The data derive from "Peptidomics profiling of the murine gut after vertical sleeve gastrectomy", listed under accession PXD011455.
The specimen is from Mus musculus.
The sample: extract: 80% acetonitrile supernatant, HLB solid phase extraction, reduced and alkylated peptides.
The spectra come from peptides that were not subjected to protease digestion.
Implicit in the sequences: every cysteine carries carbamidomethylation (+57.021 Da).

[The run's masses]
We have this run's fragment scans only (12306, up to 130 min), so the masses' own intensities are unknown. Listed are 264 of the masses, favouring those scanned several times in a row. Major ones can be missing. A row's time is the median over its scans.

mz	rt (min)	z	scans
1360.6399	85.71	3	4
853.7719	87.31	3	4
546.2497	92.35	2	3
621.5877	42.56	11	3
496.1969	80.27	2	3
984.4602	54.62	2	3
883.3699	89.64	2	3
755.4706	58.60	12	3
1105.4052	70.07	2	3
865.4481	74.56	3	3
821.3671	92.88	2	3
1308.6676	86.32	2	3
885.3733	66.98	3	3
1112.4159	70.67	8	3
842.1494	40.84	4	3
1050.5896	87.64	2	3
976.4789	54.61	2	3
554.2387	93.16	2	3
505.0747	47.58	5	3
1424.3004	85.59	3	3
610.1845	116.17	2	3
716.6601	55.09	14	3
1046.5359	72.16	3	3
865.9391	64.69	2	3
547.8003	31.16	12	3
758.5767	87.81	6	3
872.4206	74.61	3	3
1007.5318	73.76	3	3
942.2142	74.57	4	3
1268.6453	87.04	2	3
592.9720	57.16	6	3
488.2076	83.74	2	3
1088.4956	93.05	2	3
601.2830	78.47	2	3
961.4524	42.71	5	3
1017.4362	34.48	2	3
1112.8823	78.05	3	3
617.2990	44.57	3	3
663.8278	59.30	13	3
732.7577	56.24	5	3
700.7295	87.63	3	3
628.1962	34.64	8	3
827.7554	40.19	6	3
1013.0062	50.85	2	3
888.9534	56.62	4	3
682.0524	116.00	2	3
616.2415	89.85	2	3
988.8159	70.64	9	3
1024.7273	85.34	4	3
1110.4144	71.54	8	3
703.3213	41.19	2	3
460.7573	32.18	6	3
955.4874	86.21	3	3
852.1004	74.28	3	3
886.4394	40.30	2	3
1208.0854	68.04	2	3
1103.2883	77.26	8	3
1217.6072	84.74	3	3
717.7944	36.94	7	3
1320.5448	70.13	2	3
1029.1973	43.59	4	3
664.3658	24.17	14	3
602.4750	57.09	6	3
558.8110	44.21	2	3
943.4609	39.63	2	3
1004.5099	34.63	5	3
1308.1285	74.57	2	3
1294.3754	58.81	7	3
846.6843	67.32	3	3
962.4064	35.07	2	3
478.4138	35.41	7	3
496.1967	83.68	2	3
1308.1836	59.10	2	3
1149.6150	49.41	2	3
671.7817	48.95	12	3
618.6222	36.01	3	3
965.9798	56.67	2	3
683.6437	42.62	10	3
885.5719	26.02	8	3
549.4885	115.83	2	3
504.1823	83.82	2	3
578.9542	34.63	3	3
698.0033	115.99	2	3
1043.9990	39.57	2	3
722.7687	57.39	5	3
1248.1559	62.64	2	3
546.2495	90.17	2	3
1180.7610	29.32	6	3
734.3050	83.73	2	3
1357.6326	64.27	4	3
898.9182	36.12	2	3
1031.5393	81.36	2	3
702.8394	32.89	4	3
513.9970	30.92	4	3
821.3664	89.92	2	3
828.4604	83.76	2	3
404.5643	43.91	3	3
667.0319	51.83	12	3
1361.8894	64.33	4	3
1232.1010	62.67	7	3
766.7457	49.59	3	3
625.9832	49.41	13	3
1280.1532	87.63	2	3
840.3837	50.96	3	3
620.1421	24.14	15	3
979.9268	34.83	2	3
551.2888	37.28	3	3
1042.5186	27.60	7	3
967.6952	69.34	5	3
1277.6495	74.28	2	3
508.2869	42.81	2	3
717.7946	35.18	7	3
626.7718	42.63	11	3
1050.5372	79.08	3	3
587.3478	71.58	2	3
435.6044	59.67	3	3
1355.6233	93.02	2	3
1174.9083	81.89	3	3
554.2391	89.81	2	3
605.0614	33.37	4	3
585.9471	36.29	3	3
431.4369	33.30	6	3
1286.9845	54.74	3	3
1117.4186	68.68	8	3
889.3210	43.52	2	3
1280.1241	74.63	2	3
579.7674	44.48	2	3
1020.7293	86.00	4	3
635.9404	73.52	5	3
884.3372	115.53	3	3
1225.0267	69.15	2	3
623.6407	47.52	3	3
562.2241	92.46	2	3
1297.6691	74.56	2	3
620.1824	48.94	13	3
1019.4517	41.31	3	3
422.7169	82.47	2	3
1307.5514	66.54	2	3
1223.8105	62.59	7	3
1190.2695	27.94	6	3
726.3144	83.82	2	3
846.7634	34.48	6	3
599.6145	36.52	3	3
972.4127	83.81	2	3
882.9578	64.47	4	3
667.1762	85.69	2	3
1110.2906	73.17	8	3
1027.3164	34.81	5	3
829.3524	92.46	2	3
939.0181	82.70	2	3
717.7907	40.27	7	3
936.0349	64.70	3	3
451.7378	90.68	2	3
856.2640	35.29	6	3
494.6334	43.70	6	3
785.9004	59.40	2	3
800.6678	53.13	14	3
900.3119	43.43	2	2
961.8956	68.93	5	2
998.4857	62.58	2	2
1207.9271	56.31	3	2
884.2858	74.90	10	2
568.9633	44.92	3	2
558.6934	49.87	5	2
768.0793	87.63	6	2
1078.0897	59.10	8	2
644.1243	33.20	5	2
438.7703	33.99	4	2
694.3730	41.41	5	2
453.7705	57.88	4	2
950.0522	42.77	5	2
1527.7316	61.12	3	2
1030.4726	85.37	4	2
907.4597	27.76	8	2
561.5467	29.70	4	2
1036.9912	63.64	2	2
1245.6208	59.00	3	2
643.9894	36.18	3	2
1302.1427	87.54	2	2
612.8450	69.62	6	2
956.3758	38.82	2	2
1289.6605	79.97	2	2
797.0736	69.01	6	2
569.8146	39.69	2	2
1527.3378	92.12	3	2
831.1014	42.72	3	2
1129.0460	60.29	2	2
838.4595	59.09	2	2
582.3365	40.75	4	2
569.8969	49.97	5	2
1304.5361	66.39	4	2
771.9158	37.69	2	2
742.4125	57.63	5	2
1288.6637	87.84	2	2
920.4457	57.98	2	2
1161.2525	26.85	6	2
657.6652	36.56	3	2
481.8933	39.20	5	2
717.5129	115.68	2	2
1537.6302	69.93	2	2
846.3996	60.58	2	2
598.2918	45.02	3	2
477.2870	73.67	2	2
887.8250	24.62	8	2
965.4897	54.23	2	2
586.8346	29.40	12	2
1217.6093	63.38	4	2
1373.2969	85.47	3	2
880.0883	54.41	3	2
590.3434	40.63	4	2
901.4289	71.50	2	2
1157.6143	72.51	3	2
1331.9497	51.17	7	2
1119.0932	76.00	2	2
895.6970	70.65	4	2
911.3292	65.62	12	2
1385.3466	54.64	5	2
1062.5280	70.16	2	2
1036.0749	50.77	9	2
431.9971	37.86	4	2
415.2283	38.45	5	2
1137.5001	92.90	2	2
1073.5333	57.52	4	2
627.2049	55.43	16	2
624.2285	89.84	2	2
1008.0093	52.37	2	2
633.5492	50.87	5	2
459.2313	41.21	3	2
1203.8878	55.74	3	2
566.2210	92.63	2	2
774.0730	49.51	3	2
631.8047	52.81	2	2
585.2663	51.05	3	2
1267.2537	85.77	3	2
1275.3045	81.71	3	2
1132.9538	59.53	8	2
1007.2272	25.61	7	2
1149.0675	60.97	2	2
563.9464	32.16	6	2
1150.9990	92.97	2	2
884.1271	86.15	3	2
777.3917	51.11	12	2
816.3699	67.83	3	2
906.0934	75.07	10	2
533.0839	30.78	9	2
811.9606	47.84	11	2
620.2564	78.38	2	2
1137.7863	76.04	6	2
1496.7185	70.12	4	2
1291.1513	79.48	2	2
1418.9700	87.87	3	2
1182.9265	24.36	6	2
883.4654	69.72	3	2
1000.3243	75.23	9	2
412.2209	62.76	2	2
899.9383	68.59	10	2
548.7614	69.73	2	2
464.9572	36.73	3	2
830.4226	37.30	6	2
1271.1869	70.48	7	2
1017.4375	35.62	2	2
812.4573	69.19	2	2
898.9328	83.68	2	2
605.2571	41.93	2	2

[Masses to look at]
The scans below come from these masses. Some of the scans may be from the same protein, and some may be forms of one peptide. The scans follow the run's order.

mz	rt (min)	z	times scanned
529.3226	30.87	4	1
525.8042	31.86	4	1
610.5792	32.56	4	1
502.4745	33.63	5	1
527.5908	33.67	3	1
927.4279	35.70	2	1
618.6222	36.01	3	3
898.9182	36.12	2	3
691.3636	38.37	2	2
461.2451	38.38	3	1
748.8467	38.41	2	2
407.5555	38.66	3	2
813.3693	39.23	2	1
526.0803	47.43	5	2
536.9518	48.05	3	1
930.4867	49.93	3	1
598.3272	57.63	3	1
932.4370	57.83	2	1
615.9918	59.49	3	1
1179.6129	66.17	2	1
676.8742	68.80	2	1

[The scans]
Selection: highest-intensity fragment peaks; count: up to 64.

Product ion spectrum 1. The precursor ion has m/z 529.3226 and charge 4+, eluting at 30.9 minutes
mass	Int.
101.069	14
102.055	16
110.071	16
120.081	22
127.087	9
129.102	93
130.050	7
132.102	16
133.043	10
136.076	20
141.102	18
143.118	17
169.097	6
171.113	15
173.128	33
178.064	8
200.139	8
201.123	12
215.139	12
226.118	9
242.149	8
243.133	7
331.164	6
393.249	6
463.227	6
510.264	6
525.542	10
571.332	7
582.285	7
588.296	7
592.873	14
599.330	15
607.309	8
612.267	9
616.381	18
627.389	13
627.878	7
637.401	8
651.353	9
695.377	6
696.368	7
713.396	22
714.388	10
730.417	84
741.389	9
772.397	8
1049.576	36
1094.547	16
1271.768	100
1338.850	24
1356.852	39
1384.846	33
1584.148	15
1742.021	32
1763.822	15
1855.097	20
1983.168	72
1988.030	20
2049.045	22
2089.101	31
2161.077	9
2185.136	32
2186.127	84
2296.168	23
Marked peaks:
Q immonium: 101.07
E immonium: 102.06
y1+: 132.10
a2+: 143.12
b2+: 171.11
b3+: 242.15
y2-NH3+: 243.13
b11++: 592.87
y5+: 616.38
b12-H2O++: 627.39
b12-NH3++: 627.88
y6-NH3+: 713.40
y6+: 730.42
b12+: 1271.77
a13+: 1356.85
b13+: 1384.85
b16+: 1742.02
b17+: 1855.10
b18+: 1983.17
Leading candidate: VAAKKTKKSLESINSRLQL
P(correct): 0.99
Protein: Large ribosomal subunit protein eL30 (Rpl30, P62889)

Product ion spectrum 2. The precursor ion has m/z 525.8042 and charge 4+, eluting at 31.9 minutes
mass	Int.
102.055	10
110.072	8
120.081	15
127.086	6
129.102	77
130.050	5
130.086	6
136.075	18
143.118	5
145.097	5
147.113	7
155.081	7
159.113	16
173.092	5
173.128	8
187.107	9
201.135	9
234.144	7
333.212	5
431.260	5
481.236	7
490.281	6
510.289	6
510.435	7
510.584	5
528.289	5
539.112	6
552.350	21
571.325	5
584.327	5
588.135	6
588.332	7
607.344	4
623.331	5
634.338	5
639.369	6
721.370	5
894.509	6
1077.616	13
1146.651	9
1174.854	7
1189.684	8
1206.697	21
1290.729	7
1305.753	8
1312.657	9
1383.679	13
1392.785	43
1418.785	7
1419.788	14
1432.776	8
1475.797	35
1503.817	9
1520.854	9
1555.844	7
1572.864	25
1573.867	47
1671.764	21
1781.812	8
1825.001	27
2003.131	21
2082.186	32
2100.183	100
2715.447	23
Marked peaks:
F immonium: 120.08
y2-H2O+: 173.09
y9++: 490.28
y18+++: 639.37
b9+: 894.51
y11-NH3+: 1189.68
y11+: 1206.70
y12+: 1305.75
y13+: 1392.79
y14-NH3+: 1503.82
y14+: 1520.85
y19+: 2003.13
p+: 2100.18
Leading candidate: PSKGPLQSVQVFGRKKTATA
P(correct): 0.90
Protein: Small ribosomal subunit protein uS9 (Rps16, P14131)

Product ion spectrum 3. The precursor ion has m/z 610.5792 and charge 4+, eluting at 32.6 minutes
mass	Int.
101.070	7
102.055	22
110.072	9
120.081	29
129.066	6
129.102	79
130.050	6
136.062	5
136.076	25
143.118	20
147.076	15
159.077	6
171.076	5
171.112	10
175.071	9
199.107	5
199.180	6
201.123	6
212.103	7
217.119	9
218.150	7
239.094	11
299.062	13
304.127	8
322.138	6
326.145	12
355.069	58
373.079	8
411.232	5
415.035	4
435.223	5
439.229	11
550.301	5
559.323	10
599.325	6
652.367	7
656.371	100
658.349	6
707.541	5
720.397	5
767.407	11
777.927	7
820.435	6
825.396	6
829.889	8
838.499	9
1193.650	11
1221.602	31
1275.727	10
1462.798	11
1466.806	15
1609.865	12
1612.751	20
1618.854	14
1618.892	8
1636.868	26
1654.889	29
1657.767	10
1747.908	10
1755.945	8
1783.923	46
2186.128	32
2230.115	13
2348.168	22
Marked peaks:
Q immonium: 101.07
E immonium: 102.06
F immonium: 120.08
Y immonium: 136.08
a2+: 147.08
b2+: 175.07
y2-NH3+: 201.12
y2+: 218.15
b3-H2O+: 304.13
b3+: 322.14
internal PNN: 326.15
b4+: 435.22
internal PNNL: 439.23
y5+: 559.32
y6+: 656.37
y7-H2O+: 767.41
b12+: 1466.81
b14-H2O+: 1636.87
b14+: 1654.89
a15+: 1755.95
b15+: 1783.92
Leading candidate: SSFLIKRNKQTYSTEPNNLKA
P(correct): 0.90
Protein: Large ribosomal subunit protein eL28 (Rpl28, P41105)

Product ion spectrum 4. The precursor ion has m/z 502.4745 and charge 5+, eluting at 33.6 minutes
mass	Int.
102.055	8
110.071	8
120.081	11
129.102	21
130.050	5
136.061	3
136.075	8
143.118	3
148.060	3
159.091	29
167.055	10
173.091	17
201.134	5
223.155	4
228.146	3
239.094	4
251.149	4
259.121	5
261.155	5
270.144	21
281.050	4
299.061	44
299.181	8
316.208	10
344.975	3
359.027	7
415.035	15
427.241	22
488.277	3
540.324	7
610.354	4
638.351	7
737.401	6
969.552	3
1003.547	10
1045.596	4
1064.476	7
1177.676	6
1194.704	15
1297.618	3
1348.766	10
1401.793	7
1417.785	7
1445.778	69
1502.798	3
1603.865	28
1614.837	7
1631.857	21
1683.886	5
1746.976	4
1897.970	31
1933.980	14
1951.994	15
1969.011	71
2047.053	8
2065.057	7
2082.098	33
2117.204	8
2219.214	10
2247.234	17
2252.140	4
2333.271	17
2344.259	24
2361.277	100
Marked peaks:
E immonium: 102.06
y1-H2O+: 130.05
y1+: 148.06
b2+: 228.15
b3+: 299.18
b4+: 427.24
b5+: 540.32
b11-NH3+: 1177.68
b11+: 1194.70
y11-NH3+: 1297.62
y16+: 1897.97
y17-NH3+: 1951.99
y17+: 1969.01
y18-NH3+: 2065.06
y18+: 2082.10
b20+: 2247.23
a21+: 2333.27
b21-NH3+: 2344.26
b21+: 2361.28
Leading candidate: RAAQLAIRVTNPNARLRSEENE
P(correct): 0.90
Protein: Large ribosomal subunit protein eL32 (Rpl32, P62911)

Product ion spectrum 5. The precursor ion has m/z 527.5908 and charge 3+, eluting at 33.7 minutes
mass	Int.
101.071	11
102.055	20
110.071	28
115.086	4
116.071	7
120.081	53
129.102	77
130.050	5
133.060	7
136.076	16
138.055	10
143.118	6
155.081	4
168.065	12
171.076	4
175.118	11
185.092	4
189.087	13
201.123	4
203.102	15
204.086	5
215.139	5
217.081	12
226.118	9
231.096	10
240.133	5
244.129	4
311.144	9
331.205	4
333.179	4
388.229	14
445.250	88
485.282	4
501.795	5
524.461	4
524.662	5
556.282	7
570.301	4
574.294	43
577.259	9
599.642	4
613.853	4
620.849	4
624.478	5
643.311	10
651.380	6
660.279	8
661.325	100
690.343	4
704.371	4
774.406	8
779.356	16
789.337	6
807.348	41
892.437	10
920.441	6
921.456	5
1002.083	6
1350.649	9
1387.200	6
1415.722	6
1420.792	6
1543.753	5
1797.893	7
Marked peaks:
E immonium: 102.06
F immonium: 120.08
y1+: 175.12
internal SE-CO: 189.09
internal LS: 201.12
a2+: 203.10
internal SE: 217.08
b2+: 231.10
internal DK: 244.13
y3+: 331.21
y4+: 388.23
y5+: 445.25
y6-H2O+: 556.28
y6+: 574.29
y7-H2O+: 643.31
b6+: 660.28
y7+: 661.33
y8+: 774.41
a7+: 779.36
b7-H2O+: 789.34
b7+: 807.35
a8+: 892.44
b8+: 920.44
y13+: 1350.65
Leading candidate: TEDKGEFLSEGGGVR
P(correct): 0.99
Protein: Fibrinogen alpha chain (Fga, E9PV24)

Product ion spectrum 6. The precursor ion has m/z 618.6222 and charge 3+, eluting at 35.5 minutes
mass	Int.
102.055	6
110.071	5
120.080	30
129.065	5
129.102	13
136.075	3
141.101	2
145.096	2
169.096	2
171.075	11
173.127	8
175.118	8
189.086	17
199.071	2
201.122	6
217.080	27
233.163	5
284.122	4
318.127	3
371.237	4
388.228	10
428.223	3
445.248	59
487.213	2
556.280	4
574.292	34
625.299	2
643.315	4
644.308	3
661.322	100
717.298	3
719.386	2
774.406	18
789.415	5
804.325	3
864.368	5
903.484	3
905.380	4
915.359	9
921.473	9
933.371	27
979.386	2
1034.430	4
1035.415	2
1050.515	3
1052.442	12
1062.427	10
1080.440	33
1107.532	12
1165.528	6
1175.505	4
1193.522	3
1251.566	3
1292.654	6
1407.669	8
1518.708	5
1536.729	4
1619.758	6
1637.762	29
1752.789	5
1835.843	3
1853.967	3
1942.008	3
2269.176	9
Marked peaks:
E immonium: 102.06
F immonium: 120.08
a2+: 189.09
b2-H2O+: 199.07
b2+: 217.08
b3+: 318.13
y4+: 388.23
y5-NH3+: 428.22
y5+: 445.25
y11+: 1107.53
y13+: 1292.65
y14+: 1407.67
y15-H2O+: 1518.71
y15+: 1536.73
y16-H2O+: 1619.76
y16+: 1637.76
y17+: 1752.79
Leading candidate: TDTEDKGEFLSEGGGVRG
P(correct): 0.60
Close rivals: TDTEDKGEFLSGEGGVRG (confidence 0.30)
The peaks leave doubt about the order of one residue pair.
Protein: Fibrinogen alpha chain (Fga, E9PV24), if the peptide is right

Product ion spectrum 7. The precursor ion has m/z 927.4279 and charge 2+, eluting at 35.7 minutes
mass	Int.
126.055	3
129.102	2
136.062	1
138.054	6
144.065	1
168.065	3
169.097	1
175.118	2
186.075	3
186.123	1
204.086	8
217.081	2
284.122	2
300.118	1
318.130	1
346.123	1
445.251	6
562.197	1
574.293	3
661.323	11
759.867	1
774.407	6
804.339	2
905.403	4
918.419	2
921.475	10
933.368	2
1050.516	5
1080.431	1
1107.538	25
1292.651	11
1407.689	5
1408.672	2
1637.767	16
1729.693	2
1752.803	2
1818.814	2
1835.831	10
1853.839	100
Marked peaks:
b2+: 217.08
b3-H2O+: 300.12
b3+: 318.13
internal DTE: 346.12
y5+: 445.25
b5+: 562.20
y15-H2O++: 759.87
p-H2O++: 918.42
y11+: 1107.54
y13+: 1292.65
y14+: 1407.69
y16+: 1637.77
y17+: 1752.80
p+: 1853.84
Leading candidate: TDTEDKGEFLSEGGGVRG
P(correct): 0.90
Protein: Fibrinogen alpha chain (Fga, E9PV24)

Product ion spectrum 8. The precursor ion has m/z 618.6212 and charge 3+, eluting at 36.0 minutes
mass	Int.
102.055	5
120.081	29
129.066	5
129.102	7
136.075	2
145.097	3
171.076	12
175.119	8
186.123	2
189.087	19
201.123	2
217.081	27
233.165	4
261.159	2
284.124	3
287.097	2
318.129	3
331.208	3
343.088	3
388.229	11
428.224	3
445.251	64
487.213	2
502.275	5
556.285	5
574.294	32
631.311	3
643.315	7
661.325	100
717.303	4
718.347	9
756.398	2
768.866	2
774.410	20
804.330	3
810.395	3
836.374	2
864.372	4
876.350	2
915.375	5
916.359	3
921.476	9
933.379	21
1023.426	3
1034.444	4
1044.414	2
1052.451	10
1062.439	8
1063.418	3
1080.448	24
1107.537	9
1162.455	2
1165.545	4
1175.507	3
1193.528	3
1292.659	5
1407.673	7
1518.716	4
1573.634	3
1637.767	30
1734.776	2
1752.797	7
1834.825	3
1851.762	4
Same neutral mass as scan 7, at another charge and at about the same time. Recurring here: that scan's b2+, b3+, y5+, y11+, y13+, y14+, y16+ and y17+.
Marked peaks:
E immonium: 102.06
F immonium: 120.08
internal KG: 186.12
a2+: 189.09
internal LS: 201.12
b2+: 217.08
internal FL-CO: 233.17
internal FL: 261.16
b3+: 318.13
y3+: 331.21
y4+: 388.23
y5-NH3+: 428.22
y5+: 445.25
y6+: 502.28
y7+: 631.31
y8+: 718.35
y15++: 768.87
b8+: 876.35
b9+: 1023.43
y11+: 1107.54
y13+: 1292.66
y14+: 1407.67
y15-H2O+: 1518.72
y16+: 1637.77
y17-H2O+: 1734.78
y17+: 1752.80
Leading candidate: TDTEDKGEFLSEGGGVRG
P(correct): 0.99
Protein: Fibrinogen alpha chain (Fga, E9PV24)

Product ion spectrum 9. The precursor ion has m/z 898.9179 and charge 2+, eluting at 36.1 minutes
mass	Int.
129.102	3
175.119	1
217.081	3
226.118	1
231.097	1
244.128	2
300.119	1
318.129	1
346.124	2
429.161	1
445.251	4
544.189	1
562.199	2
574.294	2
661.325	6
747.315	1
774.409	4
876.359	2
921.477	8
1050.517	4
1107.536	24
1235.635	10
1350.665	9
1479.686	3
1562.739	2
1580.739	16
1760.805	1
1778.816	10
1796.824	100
Against scan 7, the neutral mass is about 57.02 Da lighter. The peaks in common include that scan's b2+, b3+ and b5+. Shifted by that mass: scan 7's y11+ to 1050.52 (y10+ here), y13+ to 1235.64 (y12+ here), y14+ to 1350.67 (y13+ here), y16+ to 1580.74 (y15+ here).
Marked peaks:
y1+: 175.12
b2+: 217.08
internal TE: 231.10
internal DK: 244.13
b3-H2O+: 300.12
b3+: 318.13
internal DTE: 346.12
b4-H2O+: 429.16
y5+: 445.25
b5-H2O+: 544.19
b5+: 562.20
y6+: 574.29
y7+: 661.33
b7+: 747.32
y8+: 774.41
b8+: 876.36
y9+: 921.48
y10+: 1050.52
y11+: 1107.54
y12+: 1235.64
y13+: 1350.67
y15-H2O+: 1562.74
y15+: 1580.74
p+: 1796.82
Leading candidate: TDTEDKGEFLSEGGGVR
P(correct): 0.99
Protein: Fibrinogen alpha chain (Fga, E9PV24)

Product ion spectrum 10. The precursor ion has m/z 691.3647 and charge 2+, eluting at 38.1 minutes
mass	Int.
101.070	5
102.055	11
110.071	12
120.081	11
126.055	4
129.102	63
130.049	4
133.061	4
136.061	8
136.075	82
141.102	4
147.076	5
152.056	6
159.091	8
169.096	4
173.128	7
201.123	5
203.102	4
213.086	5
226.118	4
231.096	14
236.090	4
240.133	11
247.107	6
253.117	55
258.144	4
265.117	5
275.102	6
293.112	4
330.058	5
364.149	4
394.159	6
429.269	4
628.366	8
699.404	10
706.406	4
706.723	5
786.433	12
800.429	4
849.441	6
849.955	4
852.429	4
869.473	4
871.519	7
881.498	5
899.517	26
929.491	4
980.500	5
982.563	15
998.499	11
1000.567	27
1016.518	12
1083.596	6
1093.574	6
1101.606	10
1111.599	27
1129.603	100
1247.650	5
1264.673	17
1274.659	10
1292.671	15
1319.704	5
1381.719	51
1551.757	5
Marked peaks:
E immonium: 102.06
Y immonium: 136.08
internal SI-CO: 173.13
internal SI: 201.12
internal TE-CO: 203.10
internal TE-H2O: 213.09
internal TE: 231.10
b2-H2O+: 240.13
y2+: 253.12
b2+: 258.14
internal EY-CO: 265.12
internal EY-H2O: 275.10
internal EY: 293.11
y3-H2O+: 364.15
internal TEY: 394.16
b5+: 628.37
b6+: 699.40
b7+: 786.43
a8+: 871.52
b8-H2O+: 881.50
b8+: 899.52
b9-H2O+: 982.56
b9+: 1000.57
a10+: 1101.61
b10-H2O+: 1111.60
b10+: 1129.60
a11+: 1264.67
b11-H2O+: 1274.66
b11+: 1292.67
p+: 1381.72
Leading candidate: KEKLEASITEYA
P(correct): 0.99
Protein: Thioredoxin (Txn, P10639)

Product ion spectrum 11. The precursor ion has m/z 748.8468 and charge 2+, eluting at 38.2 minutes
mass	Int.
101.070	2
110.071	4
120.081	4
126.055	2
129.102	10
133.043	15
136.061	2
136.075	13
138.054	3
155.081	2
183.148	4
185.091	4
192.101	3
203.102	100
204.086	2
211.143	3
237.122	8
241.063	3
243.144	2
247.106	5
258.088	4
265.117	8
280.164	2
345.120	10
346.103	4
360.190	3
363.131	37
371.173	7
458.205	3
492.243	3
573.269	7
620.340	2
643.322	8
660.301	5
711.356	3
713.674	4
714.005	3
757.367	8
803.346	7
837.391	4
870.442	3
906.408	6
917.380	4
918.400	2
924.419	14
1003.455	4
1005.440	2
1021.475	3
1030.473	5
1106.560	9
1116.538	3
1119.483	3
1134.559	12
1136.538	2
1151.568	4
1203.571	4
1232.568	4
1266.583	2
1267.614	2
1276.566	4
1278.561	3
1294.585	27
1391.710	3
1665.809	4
Marked peaks:
C(cam) immonium: 133.04
Y immonium: 136.08
internal PI-CO: 183.15
y2-H2O+: 185.09
y2+: 203.10
internal PI: 211.14
a2+: 237.12
internal NK: 243.14
b2-H2O+: 247.11
internal CP: 258.09
b2+: 265.12
y3-H2O+: 345.12
b3-H2O+: 360.19
y3+: 363.13
internal PIC: 371.17
y4-H2O+: 458.21
b4+: 492.24
y5+: 573.27
b5+: 620.34
y6+: 660.30
b7+: 837.39
b8-H2O+: 906.41
b8+: 924.42
b9-H2O+: 1003.46
y9+: 1005.44
b9+: 1021.48
a10+: 1106.56
b10-H2O+: 1116.54
y10+: 1119.48
b10+: 1134.56
y11+: 1232.57
a11+: 1266.58
b11-H2O+: 1276.57
b11+: 1294.59
Leading candidate: YTLNKGCSPICPS
P(correct): 0.99
Protein: Lymphocyte antigen 6E (Ly6e, Q64253)

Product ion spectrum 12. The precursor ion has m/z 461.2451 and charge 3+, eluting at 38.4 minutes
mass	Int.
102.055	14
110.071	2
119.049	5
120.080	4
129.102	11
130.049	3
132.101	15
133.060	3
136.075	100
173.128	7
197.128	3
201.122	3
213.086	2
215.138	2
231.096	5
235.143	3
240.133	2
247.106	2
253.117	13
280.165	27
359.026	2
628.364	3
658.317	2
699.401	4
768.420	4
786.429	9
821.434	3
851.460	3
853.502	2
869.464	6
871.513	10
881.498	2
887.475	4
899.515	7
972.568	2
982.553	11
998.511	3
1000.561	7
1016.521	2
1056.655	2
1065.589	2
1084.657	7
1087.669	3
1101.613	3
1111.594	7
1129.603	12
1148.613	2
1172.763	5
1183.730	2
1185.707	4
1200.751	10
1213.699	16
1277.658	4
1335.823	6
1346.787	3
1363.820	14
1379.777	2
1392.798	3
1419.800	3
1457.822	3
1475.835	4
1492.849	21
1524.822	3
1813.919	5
Same neutral mass as scan 10, at another charge and at about the same time. The peaks in common include that scan's b5+, b6+, b7+, b8+, b9+, b10+ and y2+.
Marked peaks:
E immonium: 102.06
Y immonium: 136.08
b2-H2O+: 240.13
y2+: 253.12
b5+: 628.36
b6+: 699.40
b7-H2O+: 768.42
b7+: 786.43
b8-H2O+: 881.50
b8+: 899.52
a9+: 972.57
b9-H2O+: 982.55
b9+: 1000.56
a10+: 1101.61
b10-H2O+: 1111.59
b10+: 1129.60
Leading candidate: KEKLEASITEYA
P(correct): 0.99
Protein: Thioredoxin (Txn, P10639)

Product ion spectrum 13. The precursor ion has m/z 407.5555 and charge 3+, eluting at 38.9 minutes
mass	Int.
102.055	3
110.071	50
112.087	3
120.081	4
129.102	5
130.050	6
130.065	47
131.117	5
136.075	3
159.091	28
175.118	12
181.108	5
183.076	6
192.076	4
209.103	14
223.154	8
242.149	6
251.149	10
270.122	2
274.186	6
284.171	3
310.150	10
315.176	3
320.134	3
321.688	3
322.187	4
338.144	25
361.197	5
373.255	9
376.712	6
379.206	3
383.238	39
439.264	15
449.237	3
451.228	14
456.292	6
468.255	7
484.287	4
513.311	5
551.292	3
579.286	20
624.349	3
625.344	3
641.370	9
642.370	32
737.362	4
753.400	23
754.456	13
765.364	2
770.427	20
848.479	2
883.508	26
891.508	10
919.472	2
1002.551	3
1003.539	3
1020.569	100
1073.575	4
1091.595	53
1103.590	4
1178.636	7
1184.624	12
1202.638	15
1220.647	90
Marked peaks:
a1+: 102.06
R-NH3 immonium: 112.09
F immonium: 120.08
y1+: 175.12
b5++: 321.69
y2+: 322.19
b6-H2O++: 376.71
y3+: 451.23
y7++: 468.26
y4+: 579.29
b5-H2O+: 624.35
b5-NH3+: 625.34
b5+: 642.37
b6-NH3+: 753.40
b6+: 770.43
y6+: 848.48
y8+: 1091.60
p+: 1220.65
Leading candidate: ERSRLQEFR
P(correct): 0.98
Protein: Kinesin-like protein KIF7 (Kif7, B7ZNG0)

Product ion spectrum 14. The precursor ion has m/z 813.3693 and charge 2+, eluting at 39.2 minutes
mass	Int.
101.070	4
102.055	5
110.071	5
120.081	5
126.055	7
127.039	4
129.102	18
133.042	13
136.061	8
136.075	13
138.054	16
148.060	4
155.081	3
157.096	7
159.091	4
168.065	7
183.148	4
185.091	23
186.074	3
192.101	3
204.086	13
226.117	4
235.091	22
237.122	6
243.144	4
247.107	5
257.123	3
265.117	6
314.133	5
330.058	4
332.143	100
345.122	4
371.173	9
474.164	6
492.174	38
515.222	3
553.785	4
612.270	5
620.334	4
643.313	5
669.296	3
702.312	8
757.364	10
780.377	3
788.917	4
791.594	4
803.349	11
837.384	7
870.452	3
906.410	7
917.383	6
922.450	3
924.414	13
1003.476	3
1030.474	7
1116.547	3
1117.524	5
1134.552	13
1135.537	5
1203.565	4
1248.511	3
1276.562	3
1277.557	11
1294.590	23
Relative to scan 11, the neutral mass is about 129.04 Da heavier. Shared peaks include scan 11's b2+, b5+, b7+, b8+, b10+ and b11+. Moved by the same mass: scan 11's y2+ to 332.14 (y3+ here), y3+ to 492.17 (y4+ here), y5+ to 702.31 (y6+ here), y10+ to 1248.51 (y11+ here).
Marked peaks:
E immonium: 102.06
C(cam) immonium: 133.04
Y immonium: 136.08
y1+: 148.06
internal SP-CO: 157.10
internal SP: 185.09
y2+: 235.09
a2+: 237.12
internal NK: 243.14
b2-H2O+: 247.11
b2+: 265.12
y3-H2O+: 314.13
y3+: 332.14
internal CSP: 345.12
internal PIC: 371.17
y4-H2O+: 474.16
y4+: 492.17
b5+: 620.33
y6+: 702.31
b7+: 837.38
b8-H2O+: 906.41
b8+: 924.41
b9-H2O+: 1003.48
b10-H2O+: 1116.55
b10-NH3+: 1117.52
b10+: 1134.55
y11+: 1248.51
b11-H2O+: 1276.56
b11-NH3+: 1277.56
b11+: 1294.59
Leading candidate: YTLNKGCSPICPSE
P(correct): 0.99
Protein: Lymphocyte antigen 6E (Ly6e, Q64253)

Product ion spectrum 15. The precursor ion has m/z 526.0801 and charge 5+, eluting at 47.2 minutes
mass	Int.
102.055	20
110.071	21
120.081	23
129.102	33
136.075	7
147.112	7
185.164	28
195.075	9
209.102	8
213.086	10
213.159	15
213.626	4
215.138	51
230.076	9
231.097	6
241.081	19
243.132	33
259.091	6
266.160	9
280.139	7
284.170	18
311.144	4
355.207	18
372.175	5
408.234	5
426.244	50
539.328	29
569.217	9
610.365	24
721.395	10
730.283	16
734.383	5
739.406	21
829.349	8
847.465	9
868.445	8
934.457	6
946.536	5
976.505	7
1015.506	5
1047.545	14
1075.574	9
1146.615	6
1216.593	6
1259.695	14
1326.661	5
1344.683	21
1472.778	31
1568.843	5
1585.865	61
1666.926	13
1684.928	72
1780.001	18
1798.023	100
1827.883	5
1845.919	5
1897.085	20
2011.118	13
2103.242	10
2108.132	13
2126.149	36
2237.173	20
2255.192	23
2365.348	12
Marked peaks:
E immonium: 102.06
H immonium: 110.07
F immonium: 120.08
y1-H2O+: 129.10
y1+: 147.11
internal VL-CO: 185.16
internal AH: 209.10
internal VL: 213.16
y4++: 213.63
a2+: 215.14
internal DN: 230.08
internal EE-CO: 231.10
internal EE-H2O: 241.08
b2+: 243.13
internal EE: 259.09
y2-H2O+: 266.16
internal AAH: 280.14
y2+: 284.17
y3+: 355.21
b3+: 372.18
y4-H2O+: 408.23
y4+: 426.24
y5+: 539.33
y6+: 610.37
y7-H2O+: 721.40
b6+: 730.28
b19+++: 734.38
y7+: 739.41
b7+: 829.35
y8+: 868.45
y9+: 1015.51
y11+: 1216.59
y12+: 1344.68
y13+: 1472.78
y14-NH3+: 1568.84
y14+: 1585.87
y15-H2O+: 1666.93
y15+: 1684.93
y16-H2O+: 1780.00
y16+: 1798.02
y17+: 1897.09
y18+: 2011.12
y19-H2O+: 2108.13
y19+: 2126.15
y20-H2O+: 2237.17
y20+: 2255.19
Leading candidate: LEEEDNVLVLKKSNFEEALAAHK
P(correct): 0.99
Protein: Protein disulfide-isomerase (P4hb, P09103)

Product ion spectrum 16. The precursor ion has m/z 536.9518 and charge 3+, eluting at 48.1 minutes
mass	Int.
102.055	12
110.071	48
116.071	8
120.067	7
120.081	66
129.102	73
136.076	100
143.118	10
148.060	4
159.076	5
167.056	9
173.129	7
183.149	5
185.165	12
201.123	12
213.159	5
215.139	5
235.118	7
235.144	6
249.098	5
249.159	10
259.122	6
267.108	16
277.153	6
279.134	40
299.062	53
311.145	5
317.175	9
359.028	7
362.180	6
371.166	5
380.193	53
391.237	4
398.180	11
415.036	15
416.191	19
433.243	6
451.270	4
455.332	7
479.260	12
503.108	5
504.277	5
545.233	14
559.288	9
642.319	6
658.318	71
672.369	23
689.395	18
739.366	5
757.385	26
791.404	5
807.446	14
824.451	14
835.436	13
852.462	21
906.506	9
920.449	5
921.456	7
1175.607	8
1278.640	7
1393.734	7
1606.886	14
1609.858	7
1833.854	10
Marked peaks:
E immonium: 102.06
H immonium: 110.07
Y immonium: 136.08
y2+: 279.13
internal LEH-H2O: 362.18
internal LEH: 380.19
b3+: 391.24
y3-H2O+: 398.18
y3+: 416.19
internal VLEH: 479.26
y4+: 545.23
y5+: 658.32
b6-NH3+: 672.37
b6+: 689.40
y6-H2O+: 739.37
y6+: 757.39
b7-NH3+: 835.44
b7+: 852.46
y7+: 920.45
Leading candidate: VKYIANYVLEHPY
P(correct): 0.99
Protein: Carboxypeptidase B (Cpb1, B2RS76)

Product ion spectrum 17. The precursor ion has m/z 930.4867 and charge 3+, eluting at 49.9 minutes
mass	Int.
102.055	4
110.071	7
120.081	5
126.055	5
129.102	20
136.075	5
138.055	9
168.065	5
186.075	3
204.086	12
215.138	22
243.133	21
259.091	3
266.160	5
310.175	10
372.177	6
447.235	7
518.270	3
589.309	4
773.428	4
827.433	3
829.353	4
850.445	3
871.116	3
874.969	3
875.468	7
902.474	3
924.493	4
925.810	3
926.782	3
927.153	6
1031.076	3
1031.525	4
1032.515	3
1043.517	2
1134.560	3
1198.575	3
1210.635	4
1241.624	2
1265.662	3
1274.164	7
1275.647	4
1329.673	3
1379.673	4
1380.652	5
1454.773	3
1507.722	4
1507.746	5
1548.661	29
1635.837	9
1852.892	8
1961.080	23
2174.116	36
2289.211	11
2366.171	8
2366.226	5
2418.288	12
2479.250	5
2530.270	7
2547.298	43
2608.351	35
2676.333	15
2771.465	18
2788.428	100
Compared with scan 15, the neutral mass is about 163.07 Da heavier. Recurring here: scan 15's b2+, b3+ and b7+. Shifted by that mass: scan 15's y2+ to 447.24 (y3+ here), y3+ to 518.27 (y4+ here), y4+ to 589.31 (y5+ here), y6+ to 773.43 (y7+ here), y7+ to 902.47 (y8+ here).
Marked peaks:
E immonium: 102.06
H immonium: 110.07
F immonium: 120.08
Y immonium: 136.08
a2+: 215.14
b2+: 243.13
internal EE: 259.09
internal HK: 266.16
y2+: 310.18
b3+: 372.18
y3+: 447.24
y4+: 518.27
y5+: 589.31
y7+: 773.43
b7+: 829.35
y15++: 874.97
y8+: 902.47
y16++: 924.49
y9+: 1031.53
b11-NH3+: 1265.66
y22++: 1274.16
y23-H2O++: 1329.67
y12+: 1379.67
y13+: 1507.75
y14+: 1635.84
y17+: 1961.08
y20+: 2289.21
y21+: 2418.29
y22-NH3+: 2530.27
y22+: 2547.30
b23+: 2608.35
y23+: 2676.33
Leading candidate: LEEEDNVLVLKKSNFEEALAAHKY
P(correct): 0.99
Protein: Protein disulfide-isomerase (P4hb, P09103)

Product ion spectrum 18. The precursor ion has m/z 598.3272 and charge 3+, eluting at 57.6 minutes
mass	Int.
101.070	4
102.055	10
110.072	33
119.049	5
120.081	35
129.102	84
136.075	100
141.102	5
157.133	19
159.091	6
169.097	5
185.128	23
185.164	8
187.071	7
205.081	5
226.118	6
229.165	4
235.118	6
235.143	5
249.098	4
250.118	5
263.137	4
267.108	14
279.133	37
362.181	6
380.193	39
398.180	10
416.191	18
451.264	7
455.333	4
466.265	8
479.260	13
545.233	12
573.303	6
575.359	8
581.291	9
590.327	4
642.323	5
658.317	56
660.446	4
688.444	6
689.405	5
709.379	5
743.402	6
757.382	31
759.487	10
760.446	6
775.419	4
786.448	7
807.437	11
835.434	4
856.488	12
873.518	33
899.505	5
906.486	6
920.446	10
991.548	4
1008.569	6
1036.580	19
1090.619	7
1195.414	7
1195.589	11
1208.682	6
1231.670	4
Against scan 16, this peptide measures about 184.13 Da heavier. Shared peaks include that scan's y2+, y3+, y4+, y5+, y6+ and y7+. Shifted by that mass: scan 16's b3+ to 575.36 (b5+ here), b6+ to 873.52 (b8+ here), b7+ to 1036.58 (b9+ here).
Marked peaks:
E immonium: 102.06
H immonium: 110.07
Y immonium: 136.08
a2+: 157.13
b2+: 185.13
internal HP: 235.12
internal YV-CO: 235.14
internal EH-H2O: 249.10
internal YV: 263.14
internal EH: 267.11
y2+: 279.13
internal LEH-H2O: 362.18
internal LEH: 380.19
y3-H2O+: 398.18
y3+: 416.19
internal VLEH: 479.26
y4+: 545.23
b5+: 575.36
y5+: 658.32
a6+: 660.45
b6+: 688.44
y6+: 757.38
b7+: 759.49
b8-NH3+: 856.49
b8+: 873.52
y7+: 920.45
b9+: 1036.58
Leading candidate: LAVKYIANYVLEHPY
P(correct): 0.99
Protein: Carboxypeptidase B (Cpb1, B2RS76)

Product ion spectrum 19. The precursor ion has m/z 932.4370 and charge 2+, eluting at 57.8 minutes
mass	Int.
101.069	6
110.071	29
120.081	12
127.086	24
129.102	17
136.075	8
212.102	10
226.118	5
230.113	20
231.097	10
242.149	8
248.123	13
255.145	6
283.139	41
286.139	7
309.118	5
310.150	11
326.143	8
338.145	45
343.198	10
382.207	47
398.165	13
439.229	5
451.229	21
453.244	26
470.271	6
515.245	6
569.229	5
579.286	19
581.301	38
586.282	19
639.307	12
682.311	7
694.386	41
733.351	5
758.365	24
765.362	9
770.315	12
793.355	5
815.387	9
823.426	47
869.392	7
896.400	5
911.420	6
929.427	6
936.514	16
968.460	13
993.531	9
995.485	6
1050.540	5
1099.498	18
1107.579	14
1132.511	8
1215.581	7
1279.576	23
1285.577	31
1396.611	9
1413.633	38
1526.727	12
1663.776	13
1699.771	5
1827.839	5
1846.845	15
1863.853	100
Marked peaks:
Q immonium: 101.07
H immonium: 110.07
F immonium: 120.08
a3+: 310.15
b3+: 338.15
b4+: 451.23
b5+: 579.29
b6+: 765.36
y6+: 770.32
y7+: 869.39
b7+: 896.40
y8+: 968.46
y9+: 1099.50
y10+: 1285.58
y11-NH3+: 1396.61
y11+: 1413.63
y12+: 1526.73
y13+: 1663.78
p+: 1863.85
Leading candidate: [Acetyl]-SAHLQWMVVRNCSSF
P(correct): 0.99
Protein: Large ribosomal subunit protein eL28 (Rpl28, P41105)

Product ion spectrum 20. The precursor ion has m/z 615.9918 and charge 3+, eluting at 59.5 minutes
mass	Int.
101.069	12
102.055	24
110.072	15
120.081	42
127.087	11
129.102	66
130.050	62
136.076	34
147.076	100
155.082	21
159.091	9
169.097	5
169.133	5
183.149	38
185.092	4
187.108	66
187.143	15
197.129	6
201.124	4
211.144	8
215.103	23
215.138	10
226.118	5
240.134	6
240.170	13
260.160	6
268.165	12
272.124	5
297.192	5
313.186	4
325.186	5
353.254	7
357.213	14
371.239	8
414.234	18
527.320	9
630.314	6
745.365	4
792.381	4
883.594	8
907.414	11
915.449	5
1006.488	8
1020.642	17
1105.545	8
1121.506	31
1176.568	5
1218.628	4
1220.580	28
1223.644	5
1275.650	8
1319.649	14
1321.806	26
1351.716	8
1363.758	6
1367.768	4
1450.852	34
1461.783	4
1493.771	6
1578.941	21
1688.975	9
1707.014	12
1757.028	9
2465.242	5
Marked peaks:
E immonium: 102.06
internal GP-CO: 127.09
y1-NH3+: 130.05
Y immonium: 136.08
y1+: 147.08
internal GP: 155.08
internal PI-CO: 183.15
a2+: 187.11
internal PI: 211.14
b2+: 215.10
y2+: 260.16
internal LGP: 268.17
b3+: 272.12
y3+: 357.21
y4+: 414.23
y5+: 527.32
b8+: 907.41
b9+: 1006.49
b10+: 1121.51
b11+: 1220.58
b12+: 1319.65
Leading candidate: DVGSYQEKVDVVLGPIQ
P(correct): 0.99
Protein: Scavenger receptor cysteine-rich domain-containing protein DMBT1 (Dmbt1, Q60997)

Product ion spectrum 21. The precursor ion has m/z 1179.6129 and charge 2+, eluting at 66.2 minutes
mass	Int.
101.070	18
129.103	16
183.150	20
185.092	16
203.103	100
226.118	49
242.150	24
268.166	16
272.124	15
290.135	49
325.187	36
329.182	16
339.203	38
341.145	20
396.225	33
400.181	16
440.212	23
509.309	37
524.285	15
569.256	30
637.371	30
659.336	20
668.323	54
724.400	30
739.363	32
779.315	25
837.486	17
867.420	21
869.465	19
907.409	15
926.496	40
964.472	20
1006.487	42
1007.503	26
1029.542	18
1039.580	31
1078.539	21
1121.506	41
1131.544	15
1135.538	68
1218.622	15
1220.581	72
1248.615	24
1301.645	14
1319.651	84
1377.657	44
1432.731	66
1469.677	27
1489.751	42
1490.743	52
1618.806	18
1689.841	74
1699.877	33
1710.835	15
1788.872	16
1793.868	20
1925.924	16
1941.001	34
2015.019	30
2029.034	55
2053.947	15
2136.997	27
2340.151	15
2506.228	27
Compared with scan 20, the neutral mass is about 512.26 Da heavier. The peaks in common include that scan's b3+, b8+, b9+, b10+, b11+ and b12+. Moved by the same mass: that scan's y1+ to 659.34 (y6+ here), y3+ to 869.47 (y8+ here), y4+ to 926.50 (y9+ here), y5+ to 1039.58 (y10+ here).
Marked peaks:
Q immonium: 101.07
y2-H2O+: 185.09
y2+: 203.10
internal LGP: 268.17
b3+: 272.12
y3+: 290.14
internal LQS: 329.18
internal PIQ: 339.20
b4-H2O+: 341.15
internal GPIQ: 396.23
y4-H2O+: 400.18
y6+: 659.34
b7+: 779.32
y8+: 869.47
b8+: 907.41
y9+: 926.50
b9+: 1006.49
y10+: 1039.58
b10+: 1121.51
b11+: 1220.58
b12-H2O+: 1301.65
b12+: 1319.65
b13+: 1432.73
b14+: 1489.75
b14+ iso1: 1490.74
b16+: 1699.88
Leading candidate: DVGSYQEKVDVVLGPIQLQSPS
P(correct): 0.99
Protein: Scavenger receptor cysteine-rich domain-containing protein DMBT1 (Dmbt1, Q60997)

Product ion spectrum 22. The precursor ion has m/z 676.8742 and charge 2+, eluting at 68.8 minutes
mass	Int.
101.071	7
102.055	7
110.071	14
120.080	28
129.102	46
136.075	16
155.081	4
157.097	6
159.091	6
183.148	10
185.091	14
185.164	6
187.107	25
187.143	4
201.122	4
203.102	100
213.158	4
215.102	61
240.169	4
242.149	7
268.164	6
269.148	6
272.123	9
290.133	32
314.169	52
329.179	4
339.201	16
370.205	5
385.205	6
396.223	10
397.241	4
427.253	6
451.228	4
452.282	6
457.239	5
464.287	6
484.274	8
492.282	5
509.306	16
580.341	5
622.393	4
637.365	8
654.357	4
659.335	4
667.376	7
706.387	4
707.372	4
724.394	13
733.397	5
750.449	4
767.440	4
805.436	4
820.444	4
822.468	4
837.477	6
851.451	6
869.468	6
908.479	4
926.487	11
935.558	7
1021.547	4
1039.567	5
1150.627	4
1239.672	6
Against scan 21, this peptide measures about 1005.48 Da lighter. Recurring here: that scan's y2+, y3+, y6+, y8+, y9+ and y10+. Moved by the same mass: that scan's b11+ to 215.10 (b2+ here), b12+ to 314.17 (b3+ here), b13+ to 427.25 (b4+ here), b14+ to 484.27 (b5+ here).
Marked peaks:
Q immonium: 101.07
internal GP: 155.08
y2-H2O+: 185.09
internal VL-CO: 185.16
a2+: 187.11
y2+: 203.10
internal VL: 213.16
b2+: 215.10
internal IQ: 242.15
internal LGP: 268.16
y3-H2O+: 272.12
y3+: 290.13
b3+: 314.17
internal LQS: 329.18
internal PIQ: 339.20
internal QLQ: 370.21
internal GPIQ: 396.22
b4+: 427.25
internal PIQL: 452.28
internal QLQS: 457.24
b5+: 484.27
internal PIQLQ: 580.34
y6+: 659.34
internal PIQLQS: 667.38
b8-NH3+: 805.44
b8+: 822.47
y8-H2O+: 851.45
y8+: 869.47
y9-H2O+: 908.48
y9+: 926.49
b9+: 935.56
y10+: 1039.57
Leading candidate: DVVLGPIQLQSPS
P(correct): 0.99
Protein: Scavenger receptor cysteine-rich domain-containing protein DMBT1 (Dmbt1, Q60997)

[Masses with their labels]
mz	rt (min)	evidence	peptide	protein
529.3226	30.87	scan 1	VAAKKTKKSLESINSRLQL	Rpl30
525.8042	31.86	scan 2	PSKGPLQSVQVFGRKKTATA	Rps16
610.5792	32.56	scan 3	SSFLIKRNKQTYSTEPNNLKA	Rpl28
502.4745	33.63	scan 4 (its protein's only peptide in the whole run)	RAAQLAIRVTNPNARLRSEENE	Rpl32 (rests on one peptide)
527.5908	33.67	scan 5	TEDKGEFLSEGGGVR	Fga
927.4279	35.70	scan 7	TDTEDKGEFLSEGGGVRG	Fga
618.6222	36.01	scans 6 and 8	TDTEDKGEFLSEGGGVRG	Fga
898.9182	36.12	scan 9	TDTEDKGEFLSEGGGVR	Fga
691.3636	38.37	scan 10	KEKLEASITEYA	Txn
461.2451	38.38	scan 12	KEKLEASITEYA	Txn
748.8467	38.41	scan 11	YTLNKGCSPICPS	Ly6e
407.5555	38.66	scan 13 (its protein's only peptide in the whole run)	ERSRLQEFR	Kif7 (rests on one peptide)
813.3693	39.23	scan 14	YTLNKGCSPICPSE	Ly6e
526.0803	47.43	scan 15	LEEEDNVLVLKKSNFEEALAAHK	P4hb
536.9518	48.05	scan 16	VKYIANYVLEHPY	Cpb1
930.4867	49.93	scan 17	LEEEDNVLVLKKSNFEEALAAHKY	P4hb
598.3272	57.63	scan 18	LAVKYIANYVLEHPY	Cpb1
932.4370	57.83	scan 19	[Acetyl]-SAHLQWMVVRNCSSF	Rpl28
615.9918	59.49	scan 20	DVGSYQEKVDVVLGPIQ	Dmbt1
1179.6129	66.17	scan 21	DVGSYQEKVDVVLGPIQLQSPS	Dmbt1
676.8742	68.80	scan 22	DVVLGPIQLQSPS	Dmbt1

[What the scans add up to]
- Scans 3 and 19: 2 peptides of Large ribosomal subunit protein eL28 (Rpl28, P41105). These scans cover residues 2-34 of its 137 residues.
- Scans 5, 7, 8 and 9: 3 peptides of Fibrinogen alpha chain (Fga, E9PV24). These scans cover residues 20-37 of its 789 residues. Scan 6 may belong here too.
- Scans 11 and 14: 2 peptides of Lymphocyte antigen 6E (Ly6e, Q64253). These scans cover residues 70-83 of its 136 residues.
- Scans 15 and 17: 2 peptides of Protein disulfide-isomerase (P4hb, P09103). These scans cover residues 22-45 of its 509 residues.
- Scans 16 and 18: 2 peptides of Carboxypeptidase B (Cpb1, B2RS76). These scans cover residues 401-415 of its 415 residues.
- Scans 20, 21 and 22: 3 peptides of Scavenger receptor cysteine-rich domain-containing protein DMBT1 (Dmbt1, Q60997). These scans cover residues 2003-2024 of its 2085 residues.